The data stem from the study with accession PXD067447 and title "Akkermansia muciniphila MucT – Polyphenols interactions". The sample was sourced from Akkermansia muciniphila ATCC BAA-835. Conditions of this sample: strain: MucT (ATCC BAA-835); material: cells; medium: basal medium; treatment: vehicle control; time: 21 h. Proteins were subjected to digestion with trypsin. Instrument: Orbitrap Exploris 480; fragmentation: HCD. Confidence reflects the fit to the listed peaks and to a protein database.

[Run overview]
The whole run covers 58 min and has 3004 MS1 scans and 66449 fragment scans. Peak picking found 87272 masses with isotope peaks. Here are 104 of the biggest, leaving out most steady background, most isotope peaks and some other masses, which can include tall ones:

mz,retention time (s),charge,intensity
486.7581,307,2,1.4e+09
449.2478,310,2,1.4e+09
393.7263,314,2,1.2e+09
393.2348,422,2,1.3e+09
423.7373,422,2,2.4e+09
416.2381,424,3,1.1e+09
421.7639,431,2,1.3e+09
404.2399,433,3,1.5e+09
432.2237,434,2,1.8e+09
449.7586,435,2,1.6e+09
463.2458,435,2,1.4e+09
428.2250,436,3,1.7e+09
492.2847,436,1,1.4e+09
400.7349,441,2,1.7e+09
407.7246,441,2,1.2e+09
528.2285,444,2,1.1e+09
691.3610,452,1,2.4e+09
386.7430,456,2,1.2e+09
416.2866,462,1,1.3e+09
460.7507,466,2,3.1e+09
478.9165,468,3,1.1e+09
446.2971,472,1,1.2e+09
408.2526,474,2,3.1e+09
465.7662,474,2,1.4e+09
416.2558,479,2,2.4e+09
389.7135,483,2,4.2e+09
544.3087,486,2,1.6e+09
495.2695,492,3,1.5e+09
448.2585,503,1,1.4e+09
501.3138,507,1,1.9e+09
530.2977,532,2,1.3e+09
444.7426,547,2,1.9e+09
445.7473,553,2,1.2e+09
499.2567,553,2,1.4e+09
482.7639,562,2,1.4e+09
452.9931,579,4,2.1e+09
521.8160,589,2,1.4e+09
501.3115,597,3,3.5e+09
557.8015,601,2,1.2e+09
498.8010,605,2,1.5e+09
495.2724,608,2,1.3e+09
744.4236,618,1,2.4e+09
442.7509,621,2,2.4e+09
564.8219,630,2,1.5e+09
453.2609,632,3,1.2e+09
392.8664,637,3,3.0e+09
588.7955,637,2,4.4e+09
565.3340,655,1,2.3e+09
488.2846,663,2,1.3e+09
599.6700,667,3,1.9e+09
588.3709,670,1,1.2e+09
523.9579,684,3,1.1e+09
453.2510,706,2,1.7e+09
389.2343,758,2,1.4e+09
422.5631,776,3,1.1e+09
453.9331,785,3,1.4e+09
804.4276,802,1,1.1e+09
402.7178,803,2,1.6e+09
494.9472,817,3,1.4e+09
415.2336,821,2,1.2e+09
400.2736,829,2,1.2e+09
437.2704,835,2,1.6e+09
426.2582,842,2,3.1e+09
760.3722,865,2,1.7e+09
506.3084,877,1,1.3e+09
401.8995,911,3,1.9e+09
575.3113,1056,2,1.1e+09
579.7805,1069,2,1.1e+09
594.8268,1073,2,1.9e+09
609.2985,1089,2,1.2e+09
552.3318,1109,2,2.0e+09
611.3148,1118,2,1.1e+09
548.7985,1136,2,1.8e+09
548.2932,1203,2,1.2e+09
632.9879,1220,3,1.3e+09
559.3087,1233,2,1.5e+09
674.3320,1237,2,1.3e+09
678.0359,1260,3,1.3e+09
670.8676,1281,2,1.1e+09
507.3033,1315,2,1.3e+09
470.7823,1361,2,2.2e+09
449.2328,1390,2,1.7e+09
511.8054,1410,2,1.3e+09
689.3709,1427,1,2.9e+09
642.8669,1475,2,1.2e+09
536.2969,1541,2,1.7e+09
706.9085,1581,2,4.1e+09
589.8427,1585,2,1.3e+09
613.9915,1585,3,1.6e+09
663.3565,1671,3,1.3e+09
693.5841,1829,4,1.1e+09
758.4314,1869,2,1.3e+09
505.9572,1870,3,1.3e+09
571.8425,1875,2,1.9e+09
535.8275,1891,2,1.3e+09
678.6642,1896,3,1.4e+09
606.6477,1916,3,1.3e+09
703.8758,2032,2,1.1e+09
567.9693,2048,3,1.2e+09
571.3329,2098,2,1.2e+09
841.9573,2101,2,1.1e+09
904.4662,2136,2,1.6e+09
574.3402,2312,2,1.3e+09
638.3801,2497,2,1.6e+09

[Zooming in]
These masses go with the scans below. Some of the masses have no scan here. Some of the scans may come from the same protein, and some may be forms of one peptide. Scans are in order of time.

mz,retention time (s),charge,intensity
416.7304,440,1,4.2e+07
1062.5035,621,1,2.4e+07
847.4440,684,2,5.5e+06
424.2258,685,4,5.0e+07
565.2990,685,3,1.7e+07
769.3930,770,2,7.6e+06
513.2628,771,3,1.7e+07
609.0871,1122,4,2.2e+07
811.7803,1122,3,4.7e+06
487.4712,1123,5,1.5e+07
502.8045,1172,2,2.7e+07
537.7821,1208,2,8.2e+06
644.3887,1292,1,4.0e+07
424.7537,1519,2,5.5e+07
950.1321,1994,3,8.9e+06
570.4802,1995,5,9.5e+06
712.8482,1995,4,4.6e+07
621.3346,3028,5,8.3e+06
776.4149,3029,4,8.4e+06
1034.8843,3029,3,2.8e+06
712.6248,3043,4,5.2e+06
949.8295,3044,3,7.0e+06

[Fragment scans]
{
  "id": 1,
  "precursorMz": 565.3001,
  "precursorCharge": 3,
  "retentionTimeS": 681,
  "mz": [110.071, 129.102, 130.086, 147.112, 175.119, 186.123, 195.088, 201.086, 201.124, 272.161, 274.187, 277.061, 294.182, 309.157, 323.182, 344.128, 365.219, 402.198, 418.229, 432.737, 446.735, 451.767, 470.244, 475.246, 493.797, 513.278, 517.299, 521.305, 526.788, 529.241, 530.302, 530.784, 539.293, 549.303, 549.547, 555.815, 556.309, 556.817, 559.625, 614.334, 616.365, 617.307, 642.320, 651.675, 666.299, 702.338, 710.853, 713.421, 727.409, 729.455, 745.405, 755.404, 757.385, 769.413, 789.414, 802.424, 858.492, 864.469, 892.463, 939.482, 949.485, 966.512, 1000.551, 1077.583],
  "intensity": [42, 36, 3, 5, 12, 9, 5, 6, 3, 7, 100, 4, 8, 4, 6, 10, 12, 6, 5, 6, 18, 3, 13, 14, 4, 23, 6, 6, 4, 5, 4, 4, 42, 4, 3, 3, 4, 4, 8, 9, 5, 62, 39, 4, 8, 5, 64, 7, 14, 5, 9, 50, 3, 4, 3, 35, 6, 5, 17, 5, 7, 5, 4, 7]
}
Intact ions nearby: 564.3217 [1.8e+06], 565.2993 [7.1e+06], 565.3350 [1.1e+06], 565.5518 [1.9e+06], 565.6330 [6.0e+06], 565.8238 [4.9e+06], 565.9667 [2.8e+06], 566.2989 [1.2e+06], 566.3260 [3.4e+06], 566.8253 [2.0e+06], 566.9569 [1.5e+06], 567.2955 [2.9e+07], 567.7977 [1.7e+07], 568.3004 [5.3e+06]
Hits:
* RLNEEIHGKPMDVR 99%
Source protein: NUDIX hydrolase (Amuc_0278, B2UMR4)
Annotation: 110.071 [Imm-H], 175.119 [y1], 186.123 [int. GK], 195.088 [int. HG], 274.187 [y2], 309.157 [y5++], 323.182 [int. HGK], 344.128 [int. PMD], 446.735 [b7++], 470.244 [y8++], 475.246 [b8++], 513.278 [b4], 526.788 [y9++], 530.784 [b9-NH3++], 539.293 [b9++], 559.625 [precursor-NH3+++], 617.307 [y5], 642.320 [b5], 702.338 [b12-NH3++], 710.853 [b12++], 727.409 [a6], 745.405 [y6], 755.404 [b6], 802.424 [y7], 864.469 [a7], 892.463 [b7], 939.482 [y8], 949.485 [b8], 1077.583 [b9]
Probably mixed in: SGKEIVVKAEA [z=2] - 402.198 [b4], 418.229 [y4], 517.299 [y5], 616.365 [y6], 713.421 [b7], 729.455 [y7], 858.492 [y8]

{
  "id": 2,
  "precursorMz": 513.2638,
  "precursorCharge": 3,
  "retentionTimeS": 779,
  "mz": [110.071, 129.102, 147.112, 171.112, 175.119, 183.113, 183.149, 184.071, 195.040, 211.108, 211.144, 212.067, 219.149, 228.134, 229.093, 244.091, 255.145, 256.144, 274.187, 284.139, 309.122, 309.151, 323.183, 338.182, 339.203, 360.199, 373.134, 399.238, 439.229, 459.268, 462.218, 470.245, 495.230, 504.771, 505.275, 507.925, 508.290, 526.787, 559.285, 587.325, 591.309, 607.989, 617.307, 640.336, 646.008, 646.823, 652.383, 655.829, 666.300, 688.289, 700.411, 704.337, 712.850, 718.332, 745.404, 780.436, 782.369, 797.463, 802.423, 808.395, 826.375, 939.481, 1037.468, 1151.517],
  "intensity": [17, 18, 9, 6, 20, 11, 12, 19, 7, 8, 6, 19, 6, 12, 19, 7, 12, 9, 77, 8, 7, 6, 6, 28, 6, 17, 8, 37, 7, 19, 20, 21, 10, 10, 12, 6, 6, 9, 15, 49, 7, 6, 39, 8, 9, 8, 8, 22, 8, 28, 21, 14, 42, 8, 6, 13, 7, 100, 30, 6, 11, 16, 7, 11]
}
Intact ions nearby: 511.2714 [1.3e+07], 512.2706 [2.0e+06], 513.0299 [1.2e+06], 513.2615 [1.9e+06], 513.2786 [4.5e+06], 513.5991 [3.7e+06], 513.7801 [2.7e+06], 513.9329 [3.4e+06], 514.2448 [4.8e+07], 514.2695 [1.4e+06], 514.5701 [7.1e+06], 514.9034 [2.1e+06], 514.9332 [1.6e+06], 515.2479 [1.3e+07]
Compared with scan 1, this peptide measures about 156.11 Da lighter. Recurring here: scan 1's y1, y2, y5, y6, y7, y8, y8++ and y9++.
Hits:
* LNEEIHGKPMDVR 99%
Source protein: NUDIX hydrolase (Amuc_0278, B2UMR4)
Annotation: 110.071 [Imm-H], 175.119 [y1], 211.108 [b2-NH3], 228.134 [b2], 274.187 [y2], 323.183 [int. HGK], 373.134 [int. NEE], 470.245 [y8++], 526.787 [y9++], 591.309 [y10++], 617.307 [y5], 646.823 [y11-H2O++], 655.829 [y11++], 704.337 [y12-NH3++], 712.850 [y12++], 745.404 [y6], 802.423 [y7], 939.481 [y8]
Probably mixed in: NNPIQVGQR [z=2] - 229.093 [b2], 360.199 [y3], 439.229 [b4], 459.268 [y4], 587.325 [y5], 700.411 [y6], 797.463 [y7]

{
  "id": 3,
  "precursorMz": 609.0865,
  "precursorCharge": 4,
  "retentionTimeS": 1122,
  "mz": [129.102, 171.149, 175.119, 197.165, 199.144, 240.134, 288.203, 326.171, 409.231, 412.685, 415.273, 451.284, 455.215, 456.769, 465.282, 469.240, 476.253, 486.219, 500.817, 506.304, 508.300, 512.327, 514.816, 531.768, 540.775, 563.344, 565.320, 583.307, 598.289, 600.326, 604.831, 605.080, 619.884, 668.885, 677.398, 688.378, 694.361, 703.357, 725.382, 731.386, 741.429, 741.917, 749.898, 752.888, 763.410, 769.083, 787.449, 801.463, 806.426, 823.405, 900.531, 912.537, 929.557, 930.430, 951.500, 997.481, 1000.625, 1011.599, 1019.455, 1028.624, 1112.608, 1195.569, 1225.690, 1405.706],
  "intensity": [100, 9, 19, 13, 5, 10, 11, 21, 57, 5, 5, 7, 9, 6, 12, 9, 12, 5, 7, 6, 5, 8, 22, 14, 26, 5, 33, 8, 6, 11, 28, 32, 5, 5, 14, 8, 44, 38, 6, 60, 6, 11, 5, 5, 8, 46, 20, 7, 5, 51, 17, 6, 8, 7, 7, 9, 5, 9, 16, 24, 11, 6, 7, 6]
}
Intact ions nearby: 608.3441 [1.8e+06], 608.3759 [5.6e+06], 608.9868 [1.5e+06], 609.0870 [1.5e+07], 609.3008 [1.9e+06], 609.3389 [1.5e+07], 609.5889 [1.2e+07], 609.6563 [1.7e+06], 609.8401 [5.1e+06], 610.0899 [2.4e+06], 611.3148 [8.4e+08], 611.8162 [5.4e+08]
Hits:
* KIASRPYIVPLDEKEEGVPHR 99%
Source protein: NUDIX hydrolase (Amuc_0278, B2UMR4)
Annotation: 175.119 [y1], 326.171 [int. PLD], 409.231 [y3], 455.215 [int. PLDE], 456.769 [b8-NH3++], 465.282 [b8++], 469.240 [y12+++], 476.253 [y8++], 506.304 [b9-NH3++], 508.300 [y4], 514.816 [b9++], 531.768 [y9-H2O++], 540.775 [y9++], 563.344 [b10++], 565.320 [y5], 583.307 [int. PLDEK], 598.289 [y10++], 604.831 [precursor-NH3++++], 605.080 [precursor-NH3++++ isotope], 619.884 [b11++], 668.885 [b12-NH3++], 677.398 [b12++], 694.361 [y6], 703.357 [y12++], 731.386 [y19+++], 741.917 [b13++], 752.888 [y13++], 769.083 [y20+++], 823.405 [y7], 912.537 [b8-NH3], 929.557 [b8], 951.500 [y8], 1000.625 [a9], 1011.599 [b9-NH3], 1028.624 [b9], 1195.569 [y10], 1405.706 [y12]

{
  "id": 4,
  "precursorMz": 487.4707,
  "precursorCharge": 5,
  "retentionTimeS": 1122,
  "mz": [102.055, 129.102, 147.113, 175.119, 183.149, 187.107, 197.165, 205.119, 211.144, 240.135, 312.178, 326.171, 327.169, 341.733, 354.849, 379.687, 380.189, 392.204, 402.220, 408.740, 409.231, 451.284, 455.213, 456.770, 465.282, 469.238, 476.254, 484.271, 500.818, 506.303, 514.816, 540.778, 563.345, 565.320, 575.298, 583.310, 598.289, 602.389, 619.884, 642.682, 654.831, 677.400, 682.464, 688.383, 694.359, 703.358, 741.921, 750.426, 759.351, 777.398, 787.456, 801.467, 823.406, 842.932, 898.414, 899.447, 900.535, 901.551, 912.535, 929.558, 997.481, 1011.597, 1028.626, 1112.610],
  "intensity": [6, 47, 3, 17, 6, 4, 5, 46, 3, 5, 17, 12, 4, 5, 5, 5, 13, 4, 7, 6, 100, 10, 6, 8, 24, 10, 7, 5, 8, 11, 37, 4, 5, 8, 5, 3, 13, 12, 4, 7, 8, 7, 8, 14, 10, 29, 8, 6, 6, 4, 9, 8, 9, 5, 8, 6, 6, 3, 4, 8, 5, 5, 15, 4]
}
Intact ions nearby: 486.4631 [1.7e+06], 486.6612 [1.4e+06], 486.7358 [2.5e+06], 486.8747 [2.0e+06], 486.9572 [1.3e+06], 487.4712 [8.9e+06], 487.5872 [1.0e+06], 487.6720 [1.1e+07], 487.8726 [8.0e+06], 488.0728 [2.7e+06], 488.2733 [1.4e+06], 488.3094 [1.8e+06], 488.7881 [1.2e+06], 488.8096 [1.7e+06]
The same neutral mass as scan 3, at another charge and at about the same time. The peaks in common include scan 3's y5, y6, y7, y8++, y9++, y10++, y12++ and y12+++.
Hits:
* KIASRPYIVPLDEKEEGVPHR 99%
Source protein: NUDIX hydrolase (Amuc_0278, B2UMR4)
Annotation: 102.055 [Imm-E], 175.119 [y1], 183.149 [int. PL-CO], 205.119 [y3++], 211.144 [int. PL], 312.178 [y2], 326.171 [int. PLD], 392.204 [y3-NH3], 408.740 [b7++], 409.231 [y3], 455.213 [int. PLDE], 456.770 [b8-NH3++], 465.282 [b8++], 469.238 [y12+++], 476.254 [y8++], 506.303 [b9-NH3++], 514.816 [b9++], 540.778 [y9++], 563.345 [b10++], 565.320 [y5], 583.310 [int. PLDEK], 598.289 [y10++], 619.884 [b11++], 642.682 [b17+++], 654.831 [y11++], 677.400 [b12++], 694.359 [y6], 703.358 [y12++], 741.921 [b13++], 823.406 [y7], 912.535 [b8-NH3], 929.558 [b8], 1011.597 [b9-NH3], 1028.626 [b9]

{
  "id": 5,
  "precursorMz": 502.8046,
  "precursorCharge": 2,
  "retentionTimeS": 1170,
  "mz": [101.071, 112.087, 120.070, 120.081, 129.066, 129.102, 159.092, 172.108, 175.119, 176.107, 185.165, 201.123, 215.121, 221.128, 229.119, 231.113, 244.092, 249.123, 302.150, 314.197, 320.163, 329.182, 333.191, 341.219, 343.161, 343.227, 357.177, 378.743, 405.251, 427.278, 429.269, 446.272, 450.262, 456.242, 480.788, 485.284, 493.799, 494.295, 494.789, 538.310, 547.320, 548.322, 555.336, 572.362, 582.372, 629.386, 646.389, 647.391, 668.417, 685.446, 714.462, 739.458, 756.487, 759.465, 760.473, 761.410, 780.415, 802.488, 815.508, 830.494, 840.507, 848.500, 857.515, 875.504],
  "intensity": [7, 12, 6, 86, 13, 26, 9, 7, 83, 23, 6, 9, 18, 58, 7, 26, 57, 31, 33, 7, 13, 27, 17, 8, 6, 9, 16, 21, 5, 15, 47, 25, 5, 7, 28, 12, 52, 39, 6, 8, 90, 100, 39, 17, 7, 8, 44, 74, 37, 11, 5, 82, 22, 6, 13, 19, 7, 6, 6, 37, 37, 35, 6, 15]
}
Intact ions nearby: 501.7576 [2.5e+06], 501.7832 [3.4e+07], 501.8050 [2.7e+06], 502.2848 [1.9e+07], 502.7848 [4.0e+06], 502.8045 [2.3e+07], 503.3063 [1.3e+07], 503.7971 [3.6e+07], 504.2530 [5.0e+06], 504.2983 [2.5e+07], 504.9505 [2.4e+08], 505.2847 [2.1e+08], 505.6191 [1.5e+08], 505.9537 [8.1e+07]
Hits:
* FTALQLRR 99%
Source protein: NUDIX hydrolase (Amuc_0278, B2UMR4)
Annotation: 101.071 [Imm-Q], 112.087 [Imm-R-NH3], 120.081 [Imm-F], 175.119 [y1], 221.128 [a2], 231.113 [b2-H2O], 249.123 [b2], 302.150 [b3-H2O], 314.197 [y2-NH3], 320.163 [b3], 343.227 [y5++], 378.743 [y6++], 427.278 [y3-NH3], 429.269 [y7++], 493.799 [precursor-H2O++], 494.295 [precursor-NH3++], 555.336 [y4-NH3], 572.362 [y4], 668.417 [y5-NH3], 685.446 [y5], 739.458 [y6-NH3], 756.487 [y6], 802.488 [a7], 830.494 [b7], 840.507 [y7-NH3]

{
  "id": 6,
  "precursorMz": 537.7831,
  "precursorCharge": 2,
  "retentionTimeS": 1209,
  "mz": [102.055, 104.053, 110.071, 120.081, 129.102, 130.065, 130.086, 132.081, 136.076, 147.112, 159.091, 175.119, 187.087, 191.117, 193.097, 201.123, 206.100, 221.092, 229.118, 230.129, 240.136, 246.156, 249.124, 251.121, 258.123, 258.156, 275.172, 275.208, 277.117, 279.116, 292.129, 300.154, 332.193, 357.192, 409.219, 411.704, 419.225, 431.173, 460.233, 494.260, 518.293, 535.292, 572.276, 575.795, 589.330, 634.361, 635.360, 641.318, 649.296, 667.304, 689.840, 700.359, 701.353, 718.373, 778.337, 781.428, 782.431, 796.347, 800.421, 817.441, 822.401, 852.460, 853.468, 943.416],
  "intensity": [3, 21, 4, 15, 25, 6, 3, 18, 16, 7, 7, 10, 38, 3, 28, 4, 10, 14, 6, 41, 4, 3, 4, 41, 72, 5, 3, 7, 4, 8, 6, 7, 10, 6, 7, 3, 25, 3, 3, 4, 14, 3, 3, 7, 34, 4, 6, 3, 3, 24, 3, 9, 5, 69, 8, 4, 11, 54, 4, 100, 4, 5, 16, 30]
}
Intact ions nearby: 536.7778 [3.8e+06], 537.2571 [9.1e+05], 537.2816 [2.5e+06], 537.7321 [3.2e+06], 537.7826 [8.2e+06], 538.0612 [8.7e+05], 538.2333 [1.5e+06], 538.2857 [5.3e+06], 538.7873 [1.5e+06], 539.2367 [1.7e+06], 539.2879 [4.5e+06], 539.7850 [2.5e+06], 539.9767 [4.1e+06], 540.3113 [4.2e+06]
Hits:
* AWVEAVSGQK 99%
Source protein: NUDIX hydrolase (Amuc_0278, B2UMR4)
Annotation: 102.055 [Imm-E], 129.102 [y1-H2O], 130.086 [y1-NH3], 147.112 [y1], 159.091 [Imm-W], 201.123 [int. VE-CO], 229.118 [int. VE], 230.129 [a2], 258.123 [b2], 275.172 [y2], 300.154 [int. VEA], 332.193 [y3], 357.192 [b3], 419.225 [y4], 518.293 [y5], 589.330 [y6], 700.359 [y7-H2O], 701.353 [y7-NH3], 718.373 [y7], 800.421 [y8-NH3], 817.441 [y8]
Probably mixed in: GYAFVEMKK [z=2] - 221.092 [b2], 275.208 [y2], 292.129 [b3], 535.292 [y4], 634.361 [y5], 667.304 [b6], 781.428 [y6], 852.460 [y7]

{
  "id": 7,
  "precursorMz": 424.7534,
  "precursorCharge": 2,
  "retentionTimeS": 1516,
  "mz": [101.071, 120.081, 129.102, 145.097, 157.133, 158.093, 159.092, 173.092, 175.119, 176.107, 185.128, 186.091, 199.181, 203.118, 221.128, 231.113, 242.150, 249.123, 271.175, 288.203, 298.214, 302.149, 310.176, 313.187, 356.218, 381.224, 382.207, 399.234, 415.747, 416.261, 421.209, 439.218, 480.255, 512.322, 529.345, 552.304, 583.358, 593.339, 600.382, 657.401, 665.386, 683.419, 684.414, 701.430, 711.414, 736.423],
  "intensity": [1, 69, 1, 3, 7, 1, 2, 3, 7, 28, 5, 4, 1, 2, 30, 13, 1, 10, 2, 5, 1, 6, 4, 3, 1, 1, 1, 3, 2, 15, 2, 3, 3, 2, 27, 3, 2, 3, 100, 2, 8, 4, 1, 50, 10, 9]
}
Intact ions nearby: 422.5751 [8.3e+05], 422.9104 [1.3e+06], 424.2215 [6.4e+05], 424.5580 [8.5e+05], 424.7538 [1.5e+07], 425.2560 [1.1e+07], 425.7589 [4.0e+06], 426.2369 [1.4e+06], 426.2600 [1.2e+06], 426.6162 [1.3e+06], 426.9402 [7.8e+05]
Compared with scan 5, this peptide measures about 156.10 Da lighter. Shared peaks include that scan's b2 and y1. Shifted by that mass: that scan's y4 to 416.261 (y3 here), y5 to 529.345 (y4 here), y6 to 600.382 (y5 here).
Hits:
* FTALQLR 99%
Source protein: NUDIX hydrolase (Amuc_0278, B2UMR4)
Annotation: 101.071 [Imm-Q], 120.081 [Imm-F], 145.097 [int. TA-CO], 157.133 [int. AL-CO], 158.093 [y1-NH3], 173.092 [int. TA], 175.119 [y1], 185.128 [int. AL], 221.128 [a2], 231.113 [b2-H2O], 242.150 [int. LQ], 249.123 [b2], 271.175 [y2-NH3], 288.203 [y2], 302.149 [b3-H2O], 313.187 [int. ALQ], 399.234 [y3-NH3], 415.747 [precursor-H2O++], 416.261 [y3], 512.322 [y4-NH3], 529.345 [y4], 583.358 [y5-NH3], 600.382 [y5], 683.419 [y6-H2O], 701.430 [y6]

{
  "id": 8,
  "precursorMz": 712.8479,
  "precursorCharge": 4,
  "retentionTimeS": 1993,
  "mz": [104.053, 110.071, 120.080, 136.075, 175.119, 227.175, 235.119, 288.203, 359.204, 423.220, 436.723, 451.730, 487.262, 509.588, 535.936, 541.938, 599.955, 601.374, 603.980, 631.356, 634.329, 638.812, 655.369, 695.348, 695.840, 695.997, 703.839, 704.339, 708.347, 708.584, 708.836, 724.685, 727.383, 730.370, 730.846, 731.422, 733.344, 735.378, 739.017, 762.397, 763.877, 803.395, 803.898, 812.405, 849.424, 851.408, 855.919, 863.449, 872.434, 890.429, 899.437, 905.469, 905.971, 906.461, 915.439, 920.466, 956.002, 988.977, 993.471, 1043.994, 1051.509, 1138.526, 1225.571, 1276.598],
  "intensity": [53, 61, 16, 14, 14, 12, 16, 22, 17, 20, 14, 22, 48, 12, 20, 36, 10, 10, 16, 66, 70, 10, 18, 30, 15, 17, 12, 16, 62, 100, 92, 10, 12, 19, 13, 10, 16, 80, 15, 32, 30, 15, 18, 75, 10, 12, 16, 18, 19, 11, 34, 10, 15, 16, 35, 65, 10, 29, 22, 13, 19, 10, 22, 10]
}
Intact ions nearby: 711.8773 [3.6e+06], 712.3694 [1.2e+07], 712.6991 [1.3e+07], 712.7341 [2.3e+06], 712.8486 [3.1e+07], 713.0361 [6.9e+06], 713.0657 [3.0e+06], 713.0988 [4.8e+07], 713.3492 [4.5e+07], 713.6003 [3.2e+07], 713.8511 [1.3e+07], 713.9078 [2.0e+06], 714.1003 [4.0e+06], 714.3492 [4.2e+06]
Hits:
* RVLFDMTGMSSPHLEQFHTFGAPSR 99%
Source protein: NUDIX hydrolase (Amuc_0278, B2UMR4)
Annotation: 104.053 [Imm-M], 110.071 [Imm-H], 120.080 [b2-NH3++], 175.119 [y1], 235.119 [int. PH], 359.204 [y3], 423.220 [b7-H2O++], 436.723 [y8++], 451.730 [b8-H2O++], 487.262 [y5], 509.588 [y13+++], 541.938 [y14+++], 599.955 [y16+++], 631.356 [b5], 634.329 [y6], 638.812 [y11++], 695.348 [y12++], 708.347 [precursor-H2O++++], 708.584 [precursor-NH3++++], 708.836 [precursor-NH3++++ isotope], 735.378 [y7], 739.017 [b19+++], 762.397 [b6], 763.877 [y13++], 803.395 [y14-H2O++], 803.898 [y14-NH3++], 812.405 [y14++], 851.408 [b15++], 855.919 [y15++], 863.449 [b7], 872.434 [y8], 890.429 [y16-H2O++], 899.437 [y16++], 915.439 [b16++], 920.466 [b8], 988.977 [b17++], 993.471 [y18++], 1043.994 [y19++], 1051.509 [b9], 1138.526 [b10], 1225.571 [b11], 1276.598 [y11]

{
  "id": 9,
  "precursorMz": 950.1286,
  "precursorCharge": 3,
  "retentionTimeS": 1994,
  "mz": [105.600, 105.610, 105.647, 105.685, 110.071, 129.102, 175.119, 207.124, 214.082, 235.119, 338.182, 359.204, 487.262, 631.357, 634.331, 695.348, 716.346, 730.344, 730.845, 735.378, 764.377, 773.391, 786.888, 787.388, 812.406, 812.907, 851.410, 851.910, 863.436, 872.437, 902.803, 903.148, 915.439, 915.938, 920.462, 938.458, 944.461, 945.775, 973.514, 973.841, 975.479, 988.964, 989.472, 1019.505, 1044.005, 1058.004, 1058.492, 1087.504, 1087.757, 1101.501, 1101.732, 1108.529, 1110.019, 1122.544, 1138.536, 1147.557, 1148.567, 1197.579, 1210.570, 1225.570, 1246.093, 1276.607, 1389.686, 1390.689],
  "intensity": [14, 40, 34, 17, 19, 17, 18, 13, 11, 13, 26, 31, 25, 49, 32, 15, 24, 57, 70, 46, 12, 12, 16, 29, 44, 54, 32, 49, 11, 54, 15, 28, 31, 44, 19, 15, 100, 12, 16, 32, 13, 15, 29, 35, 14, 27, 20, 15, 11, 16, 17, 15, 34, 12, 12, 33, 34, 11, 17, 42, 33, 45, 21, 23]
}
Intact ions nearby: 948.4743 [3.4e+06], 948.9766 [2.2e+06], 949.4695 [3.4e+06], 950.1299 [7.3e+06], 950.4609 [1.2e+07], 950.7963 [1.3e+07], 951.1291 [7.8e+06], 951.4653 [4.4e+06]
Same neutral mass as scan 8, at another charge and at about the same time. Recurring here: scan 8's y3, y5, y6, y7, y8, y11, y12++ and y14++.
Hits:
* RVLFDMTGMSSPHLEQFHTFGAPSR 99%
Source protein: NUDIX hydrolase (Amuc_0278, B2UMR4)
Annotation: 110.071 [Imm-H], 175.119 [y1], 207.124 [int. PH-CO], 235.119 [int. PH], 359.204 [y3], 487.262 [y5], 631.357 [b5], 634.331 [y6], 695.348 [y12++], 730.344 [b13++], 730.845 [b13++ isotope], 735.378 [y7], 786.888 [b14++], 787.388 [b14++ isotope], 812.406 [y14++], 812.907 [y14++ isotope], 851.410 [b15++], 851.910 [b15++ isotope], 863.436 [b7], 872.437 [y8], 915.439 [b16++], 915.938 [b16++ isotope], 920.462 [b8], 988.964 [b17++], 989.472 [b17++ isotope], 1019.505 [y9], 1138.536 [b10], 1147.557 [y10], 1148.567 [y10 isotope], 1197.579 [a11], 1225.570 [b11], 1276.607 [y11], 1389.686 [y12], 1390.689 [y12 isotope]

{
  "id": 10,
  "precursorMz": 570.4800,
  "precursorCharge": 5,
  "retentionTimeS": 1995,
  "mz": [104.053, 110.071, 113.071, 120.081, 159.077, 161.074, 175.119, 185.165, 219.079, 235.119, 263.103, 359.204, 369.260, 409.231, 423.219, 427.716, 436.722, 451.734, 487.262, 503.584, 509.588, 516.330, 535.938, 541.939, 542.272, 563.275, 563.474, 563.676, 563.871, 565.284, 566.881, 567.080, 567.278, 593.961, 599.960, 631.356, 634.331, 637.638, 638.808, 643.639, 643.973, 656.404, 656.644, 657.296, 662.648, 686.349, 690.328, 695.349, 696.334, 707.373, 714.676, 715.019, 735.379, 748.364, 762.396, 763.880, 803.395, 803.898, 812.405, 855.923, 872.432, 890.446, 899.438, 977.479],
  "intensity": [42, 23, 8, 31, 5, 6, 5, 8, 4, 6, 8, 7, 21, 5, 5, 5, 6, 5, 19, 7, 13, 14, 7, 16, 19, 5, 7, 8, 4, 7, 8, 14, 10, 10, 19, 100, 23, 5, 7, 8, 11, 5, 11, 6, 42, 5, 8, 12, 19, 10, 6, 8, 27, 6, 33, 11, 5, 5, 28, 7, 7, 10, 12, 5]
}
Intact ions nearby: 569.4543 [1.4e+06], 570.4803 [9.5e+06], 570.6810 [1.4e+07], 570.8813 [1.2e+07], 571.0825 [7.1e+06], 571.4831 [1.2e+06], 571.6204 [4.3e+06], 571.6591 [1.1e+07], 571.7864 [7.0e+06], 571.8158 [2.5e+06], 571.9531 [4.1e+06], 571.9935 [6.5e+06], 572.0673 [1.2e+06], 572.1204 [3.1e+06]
Same neutral mass as scan 9, at another charge and at about the same time. Recurring here: scan 9's y1, y3, y5, y6, y7, y8, y12++ and y14++.
Hits:
* RVLFDMTGMSSPHLEQFHTFGAPSR 99%
Source protein: NUDIX hydrolase (Amuc_0278, B2UMR4)
Annotation: 104.053 [Imm-M], 110.071 [Imm-H], 120.081 [b2-NH3++], 159.077 [int. TG], 175.119 [y1], 219.079 [int. MS], 235.119 [int. PH], 263.103 [int. FD], 359.204 [y3], 369.260 [b3], 423.219 [b7-H2O++], 427.716 [y8-H2O++], 436.722 [y8++], 451.734 [b8-H2O++], 487.262 [y5], 509.588 [y13+++], 516.330 [b4], 541.939 [y14+++], 542.272 [y14+++ isotope], 565.284 [y10-H2O++], 566.881 [precursor-H2O^5], 567.080 [precursor-H2O^5 isotope], 567.278 [precursor-H2O^5 2nd isotope], 599.960 [y16+++], 631.356 [b5], 634.331 [y6], 638.808 [y11++], 643.639 [y17+++], 643.973 [y17+++ isotope], 662.648 [y18+++], 686.349 [y12-H2O++], 695.349 [y12++], 696.334 [y19+++], 735.379 [y7], 762.396 [b6], 763.880 [y13++], 803.395 [y14-H2O++], 803.898 [y14-NH3++], 812.405 [y14++], 855.923 [y15++], 872.432 [y8], 899.438 [y16++]

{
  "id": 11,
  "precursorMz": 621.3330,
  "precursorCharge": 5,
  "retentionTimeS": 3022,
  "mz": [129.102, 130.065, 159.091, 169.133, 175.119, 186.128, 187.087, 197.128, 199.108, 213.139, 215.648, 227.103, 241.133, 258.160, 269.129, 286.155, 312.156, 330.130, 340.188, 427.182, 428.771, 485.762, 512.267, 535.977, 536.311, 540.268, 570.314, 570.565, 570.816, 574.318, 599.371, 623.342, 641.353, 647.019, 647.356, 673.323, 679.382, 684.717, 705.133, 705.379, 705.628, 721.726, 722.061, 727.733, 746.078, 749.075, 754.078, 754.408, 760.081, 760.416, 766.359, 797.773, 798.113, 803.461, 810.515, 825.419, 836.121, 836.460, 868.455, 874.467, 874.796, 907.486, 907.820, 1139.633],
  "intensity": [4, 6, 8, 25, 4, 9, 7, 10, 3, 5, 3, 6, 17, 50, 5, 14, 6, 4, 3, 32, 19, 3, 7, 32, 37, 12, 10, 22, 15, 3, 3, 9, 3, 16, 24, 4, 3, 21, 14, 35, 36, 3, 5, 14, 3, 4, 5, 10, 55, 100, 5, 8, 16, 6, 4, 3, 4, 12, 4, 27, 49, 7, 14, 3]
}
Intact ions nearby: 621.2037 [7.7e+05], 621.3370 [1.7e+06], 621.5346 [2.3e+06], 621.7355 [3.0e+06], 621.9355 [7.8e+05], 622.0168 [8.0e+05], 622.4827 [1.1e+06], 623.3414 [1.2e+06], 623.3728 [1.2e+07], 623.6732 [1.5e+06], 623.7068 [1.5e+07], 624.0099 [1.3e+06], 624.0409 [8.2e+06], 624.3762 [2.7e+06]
Hits:
* WVPVDDLPELAFDHRDIIDLALERVR 99%
Source protein: NUDIX hydrolase (Amuc_0278, B2UMR4)
Annotation: 159.091 [Imm-W], 175.119 [y1], 215.648 [y3++], 258.160 [a2], 286.155 [b2], 312.156 [int. PVD], 330.130 [int. VDD], 340.188 [int. LPE], 427.182 [int. PVDD], 428.771 [y7++], 535.977 [y13+++], 536.311 [y13+++ isotope], 540.268 [int. PVDDL], 574.318 [y14+++], 599.371 [y10++], 623.342 [y15+++], 647.019 [y16+++], 647.356 [y16+++ isotope], 673.323 [int. PELAFD], 684.717 [y17+++], 727.733 [y18+++], 760.081 [y19+++], 760.416 [y19+++ isotope], 797.773 [y20+++], 798.113 [y20+++ isotope], 803.461 [y13++], 825.419 [b7], 836.121 [y21+++], 874.467 [y22+++], 874.796 [y22+++ isotope], 907.486 [y23+++], 907.820 [y23+++ isotope], 1139.633 [y19++]

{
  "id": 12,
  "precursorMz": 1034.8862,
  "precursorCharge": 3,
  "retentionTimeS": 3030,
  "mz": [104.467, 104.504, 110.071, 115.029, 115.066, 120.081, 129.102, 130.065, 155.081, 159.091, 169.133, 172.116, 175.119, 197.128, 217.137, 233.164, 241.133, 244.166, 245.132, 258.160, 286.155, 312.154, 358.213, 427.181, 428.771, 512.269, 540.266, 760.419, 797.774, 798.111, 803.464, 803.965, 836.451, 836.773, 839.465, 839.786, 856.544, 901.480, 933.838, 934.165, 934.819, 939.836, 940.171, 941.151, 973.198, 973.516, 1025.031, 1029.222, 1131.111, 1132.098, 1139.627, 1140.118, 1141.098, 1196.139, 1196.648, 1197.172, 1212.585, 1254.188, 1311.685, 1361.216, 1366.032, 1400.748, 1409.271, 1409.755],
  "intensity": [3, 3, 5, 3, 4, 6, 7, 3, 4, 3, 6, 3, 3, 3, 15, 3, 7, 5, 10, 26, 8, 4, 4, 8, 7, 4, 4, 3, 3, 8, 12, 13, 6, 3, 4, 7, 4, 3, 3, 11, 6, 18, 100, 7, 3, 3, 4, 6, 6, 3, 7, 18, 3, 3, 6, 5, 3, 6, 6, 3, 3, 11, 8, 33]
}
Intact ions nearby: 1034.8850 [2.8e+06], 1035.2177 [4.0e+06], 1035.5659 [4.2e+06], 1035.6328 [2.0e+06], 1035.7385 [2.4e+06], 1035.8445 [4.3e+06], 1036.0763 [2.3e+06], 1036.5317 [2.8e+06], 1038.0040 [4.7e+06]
The same neutral mass as scan 11, at another charge and at about the same time. Recurring here: scan 11's b2, y1, y7++, y13++ and y19++.
Hits:
* WVPVDDLPELAFDHRDIIDLALERVR 60%
Source protein: NUDIX hydrolase (Amuc_0278, B2UMR4), if the peptide is right
Annotation: 110.071 [Imm-H], 120.081 [Imm-F], 159.091 [Imm-W], 175.119 [y1], 258.160 [a2], 286.155 [b2], 312.154 [int. PVD], 427.181 [int. PVDD], 428.771 [y7++], 540.266 [int. PVDDL], 803.464 [y13++], 803.965 [y13++ isotope], 856.544 [y7], 939.836 [y24+++], 1029.222 [precursor-NH3+++], 1131.111 [y19-NH3++], 1139.627 [y19++], 1196.139 [y20++], 1196.648 [y20++ isotope], 1400.748 [y24-NH3++], 1409.271 [y24++]

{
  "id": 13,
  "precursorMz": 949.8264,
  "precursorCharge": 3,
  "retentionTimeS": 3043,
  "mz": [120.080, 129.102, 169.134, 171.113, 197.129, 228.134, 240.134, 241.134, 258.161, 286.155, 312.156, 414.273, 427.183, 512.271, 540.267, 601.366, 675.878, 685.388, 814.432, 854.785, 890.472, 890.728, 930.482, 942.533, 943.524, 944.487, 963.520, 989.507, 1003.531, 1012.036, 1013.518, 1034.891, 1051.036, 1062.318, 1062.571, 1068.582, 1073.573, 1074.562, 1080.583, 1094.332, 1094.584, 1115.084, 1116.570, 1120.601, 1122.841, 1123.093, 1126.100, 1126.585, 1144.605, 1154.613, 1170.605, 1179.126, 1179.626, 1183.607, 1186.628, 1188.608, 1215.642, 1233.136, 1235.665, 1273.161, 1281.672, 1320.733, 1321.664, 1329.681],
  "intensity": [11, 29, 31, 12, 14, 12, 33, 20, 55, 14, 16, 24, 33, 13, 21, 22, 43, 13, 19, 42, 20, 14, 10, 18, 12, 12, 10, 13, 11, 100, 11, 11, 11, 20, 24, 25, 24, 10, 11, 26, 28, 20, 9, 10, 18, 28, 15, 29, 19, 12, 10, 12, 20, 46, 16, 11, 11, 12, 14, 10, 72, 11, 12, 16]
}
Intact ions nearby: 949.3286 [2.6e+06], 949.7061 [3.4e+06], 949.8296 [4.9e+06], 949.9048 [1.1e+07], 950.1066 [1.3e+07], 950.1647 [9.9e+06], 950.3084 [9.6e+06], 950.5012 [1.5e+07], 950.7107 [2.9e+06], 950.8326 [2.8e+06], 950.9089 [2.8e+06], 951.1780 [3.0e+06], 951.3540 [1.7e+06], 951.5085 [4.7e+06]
Against scan 11, the neutral mass is about 255.17 Da lighter. The peaks in common include that scan's b2. Moved by the same mass, divided by the ion's charge: that scan's y13++ to 675.878 (y11++ here), y19++ to 1012.036 (y17++ here).
Hits:
* WVPVDDLPELAFDHRDIIDLALER 90%
Source protein: NUDIX hydrolase (Amuc_0278, B2UMR4)
Annotation: 120.080 [Imm-F], 258.161 [a2], 286.155 [b2], 312.156 [int. PVD], 427.183 [int. PVDD], 540.267 [int. PVDDL], 601.366 [y5], 675.878 [y11++], 854.785 [y22+++], 890.472 [y15-NH3++], 963.520 [y16++], 1003.531 [y17-NH3++], 1012.036 [y17++], 1068.582 [y18++], 1126.100 [y19++], 1183.607 [y20++], 1233.136 [y21++], 1273.161 [y22-NH3++], 1281.672 [y22++]

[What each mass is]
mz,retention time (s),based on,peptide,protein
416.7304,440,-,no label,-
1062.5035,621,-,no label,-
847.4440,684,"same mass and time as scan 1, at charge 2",RLNEEIHGKPMDVR,NUDIX hydrolase (B2UMR4)
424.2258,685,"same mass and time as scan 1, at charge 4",RLNEEIHGKPMDVR,NUDIX hydrolase (B2UMR4)
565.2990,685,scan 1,RLNEEIHGKPMDVR,NUDIX hydrolase (B2UMR4)
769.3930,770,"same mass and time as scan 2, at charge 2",LNEEIHGKPMDVR,NUDIX hydrolase (B2UMR4)
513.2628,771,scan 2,LNEEIHGKPMDVR,NUDIX hydrolase (B2UMR4)
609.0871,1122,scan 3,KIASRPYIVPLDEKEEGVPHR,NUDIX hydrolase (B2UMR4)
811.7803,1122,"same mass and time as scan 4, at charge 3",KIASRPYIVPLDEKEEGVPHR,NUDIX hydrolase (B2UMR4)
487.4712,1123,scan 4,KIASRPYIVPLDEKEEGVPHR,NUDIX hydrolase (B2UMR4)
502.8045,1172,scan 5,FTALQLRR,NUDIX hydrolase (B2UMR4)
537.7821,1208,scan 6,AWVEAVSGQK,NUDIX hydrolase (B2UMR4)
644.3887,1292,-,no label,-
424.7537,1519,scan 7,FTALQLR,NUDIX hydrolase (B2UMR4)
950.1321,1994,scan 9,RVLFDMTGMSSPHLEQFHTFGAPSR,NUDIX hydrolase (B2UMR4)
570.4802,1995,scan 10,RVLFDMTGMSSPHLEQFHTFGAPSR,NUDIX hydrolase (B2UMR4)
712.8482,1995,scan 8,RVLFDMTGMSSPHLEQFHTFGAPSR,NUDIX hydrolase (B2UMR4)
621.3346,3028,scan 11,WVPVDDLPELAFDHRDIIDLALERVR,NUDIX hydrolase (B2UMR4)
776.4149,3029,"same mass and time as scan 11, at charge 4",WVPVDDLPELAFDHRDIIDLALERVR,NUDIX hydrolase (B2UMR4)
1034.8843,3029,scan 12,WVPVDDLPELAFDHRDIIDLALERVR (uncertain),"NUDIX hydrolase (B2UMR4), if the peptide is right"
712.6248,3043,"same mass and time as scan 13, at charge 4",WVPVDDLPELAFDHRDIIDLALER,NUDIX hydrolase (B2UMR4)
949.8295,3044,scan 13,WVPVDDLPELAFDHRDIIDLALER,NUDIX hydrolase (B2UMR4)

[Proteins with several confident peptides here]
- Scans 1, 2, 3, 4, 5, 6, 7, 8, 9, 10, 11 and 13: 9 peptides of NUDIX hydrolase (Amuc_0278, B2UMR4). These scans cover residues 62-86, 94-103, 133-158, 176-196 and 201-221 of its 240 residues. Scan 12 may belong here too.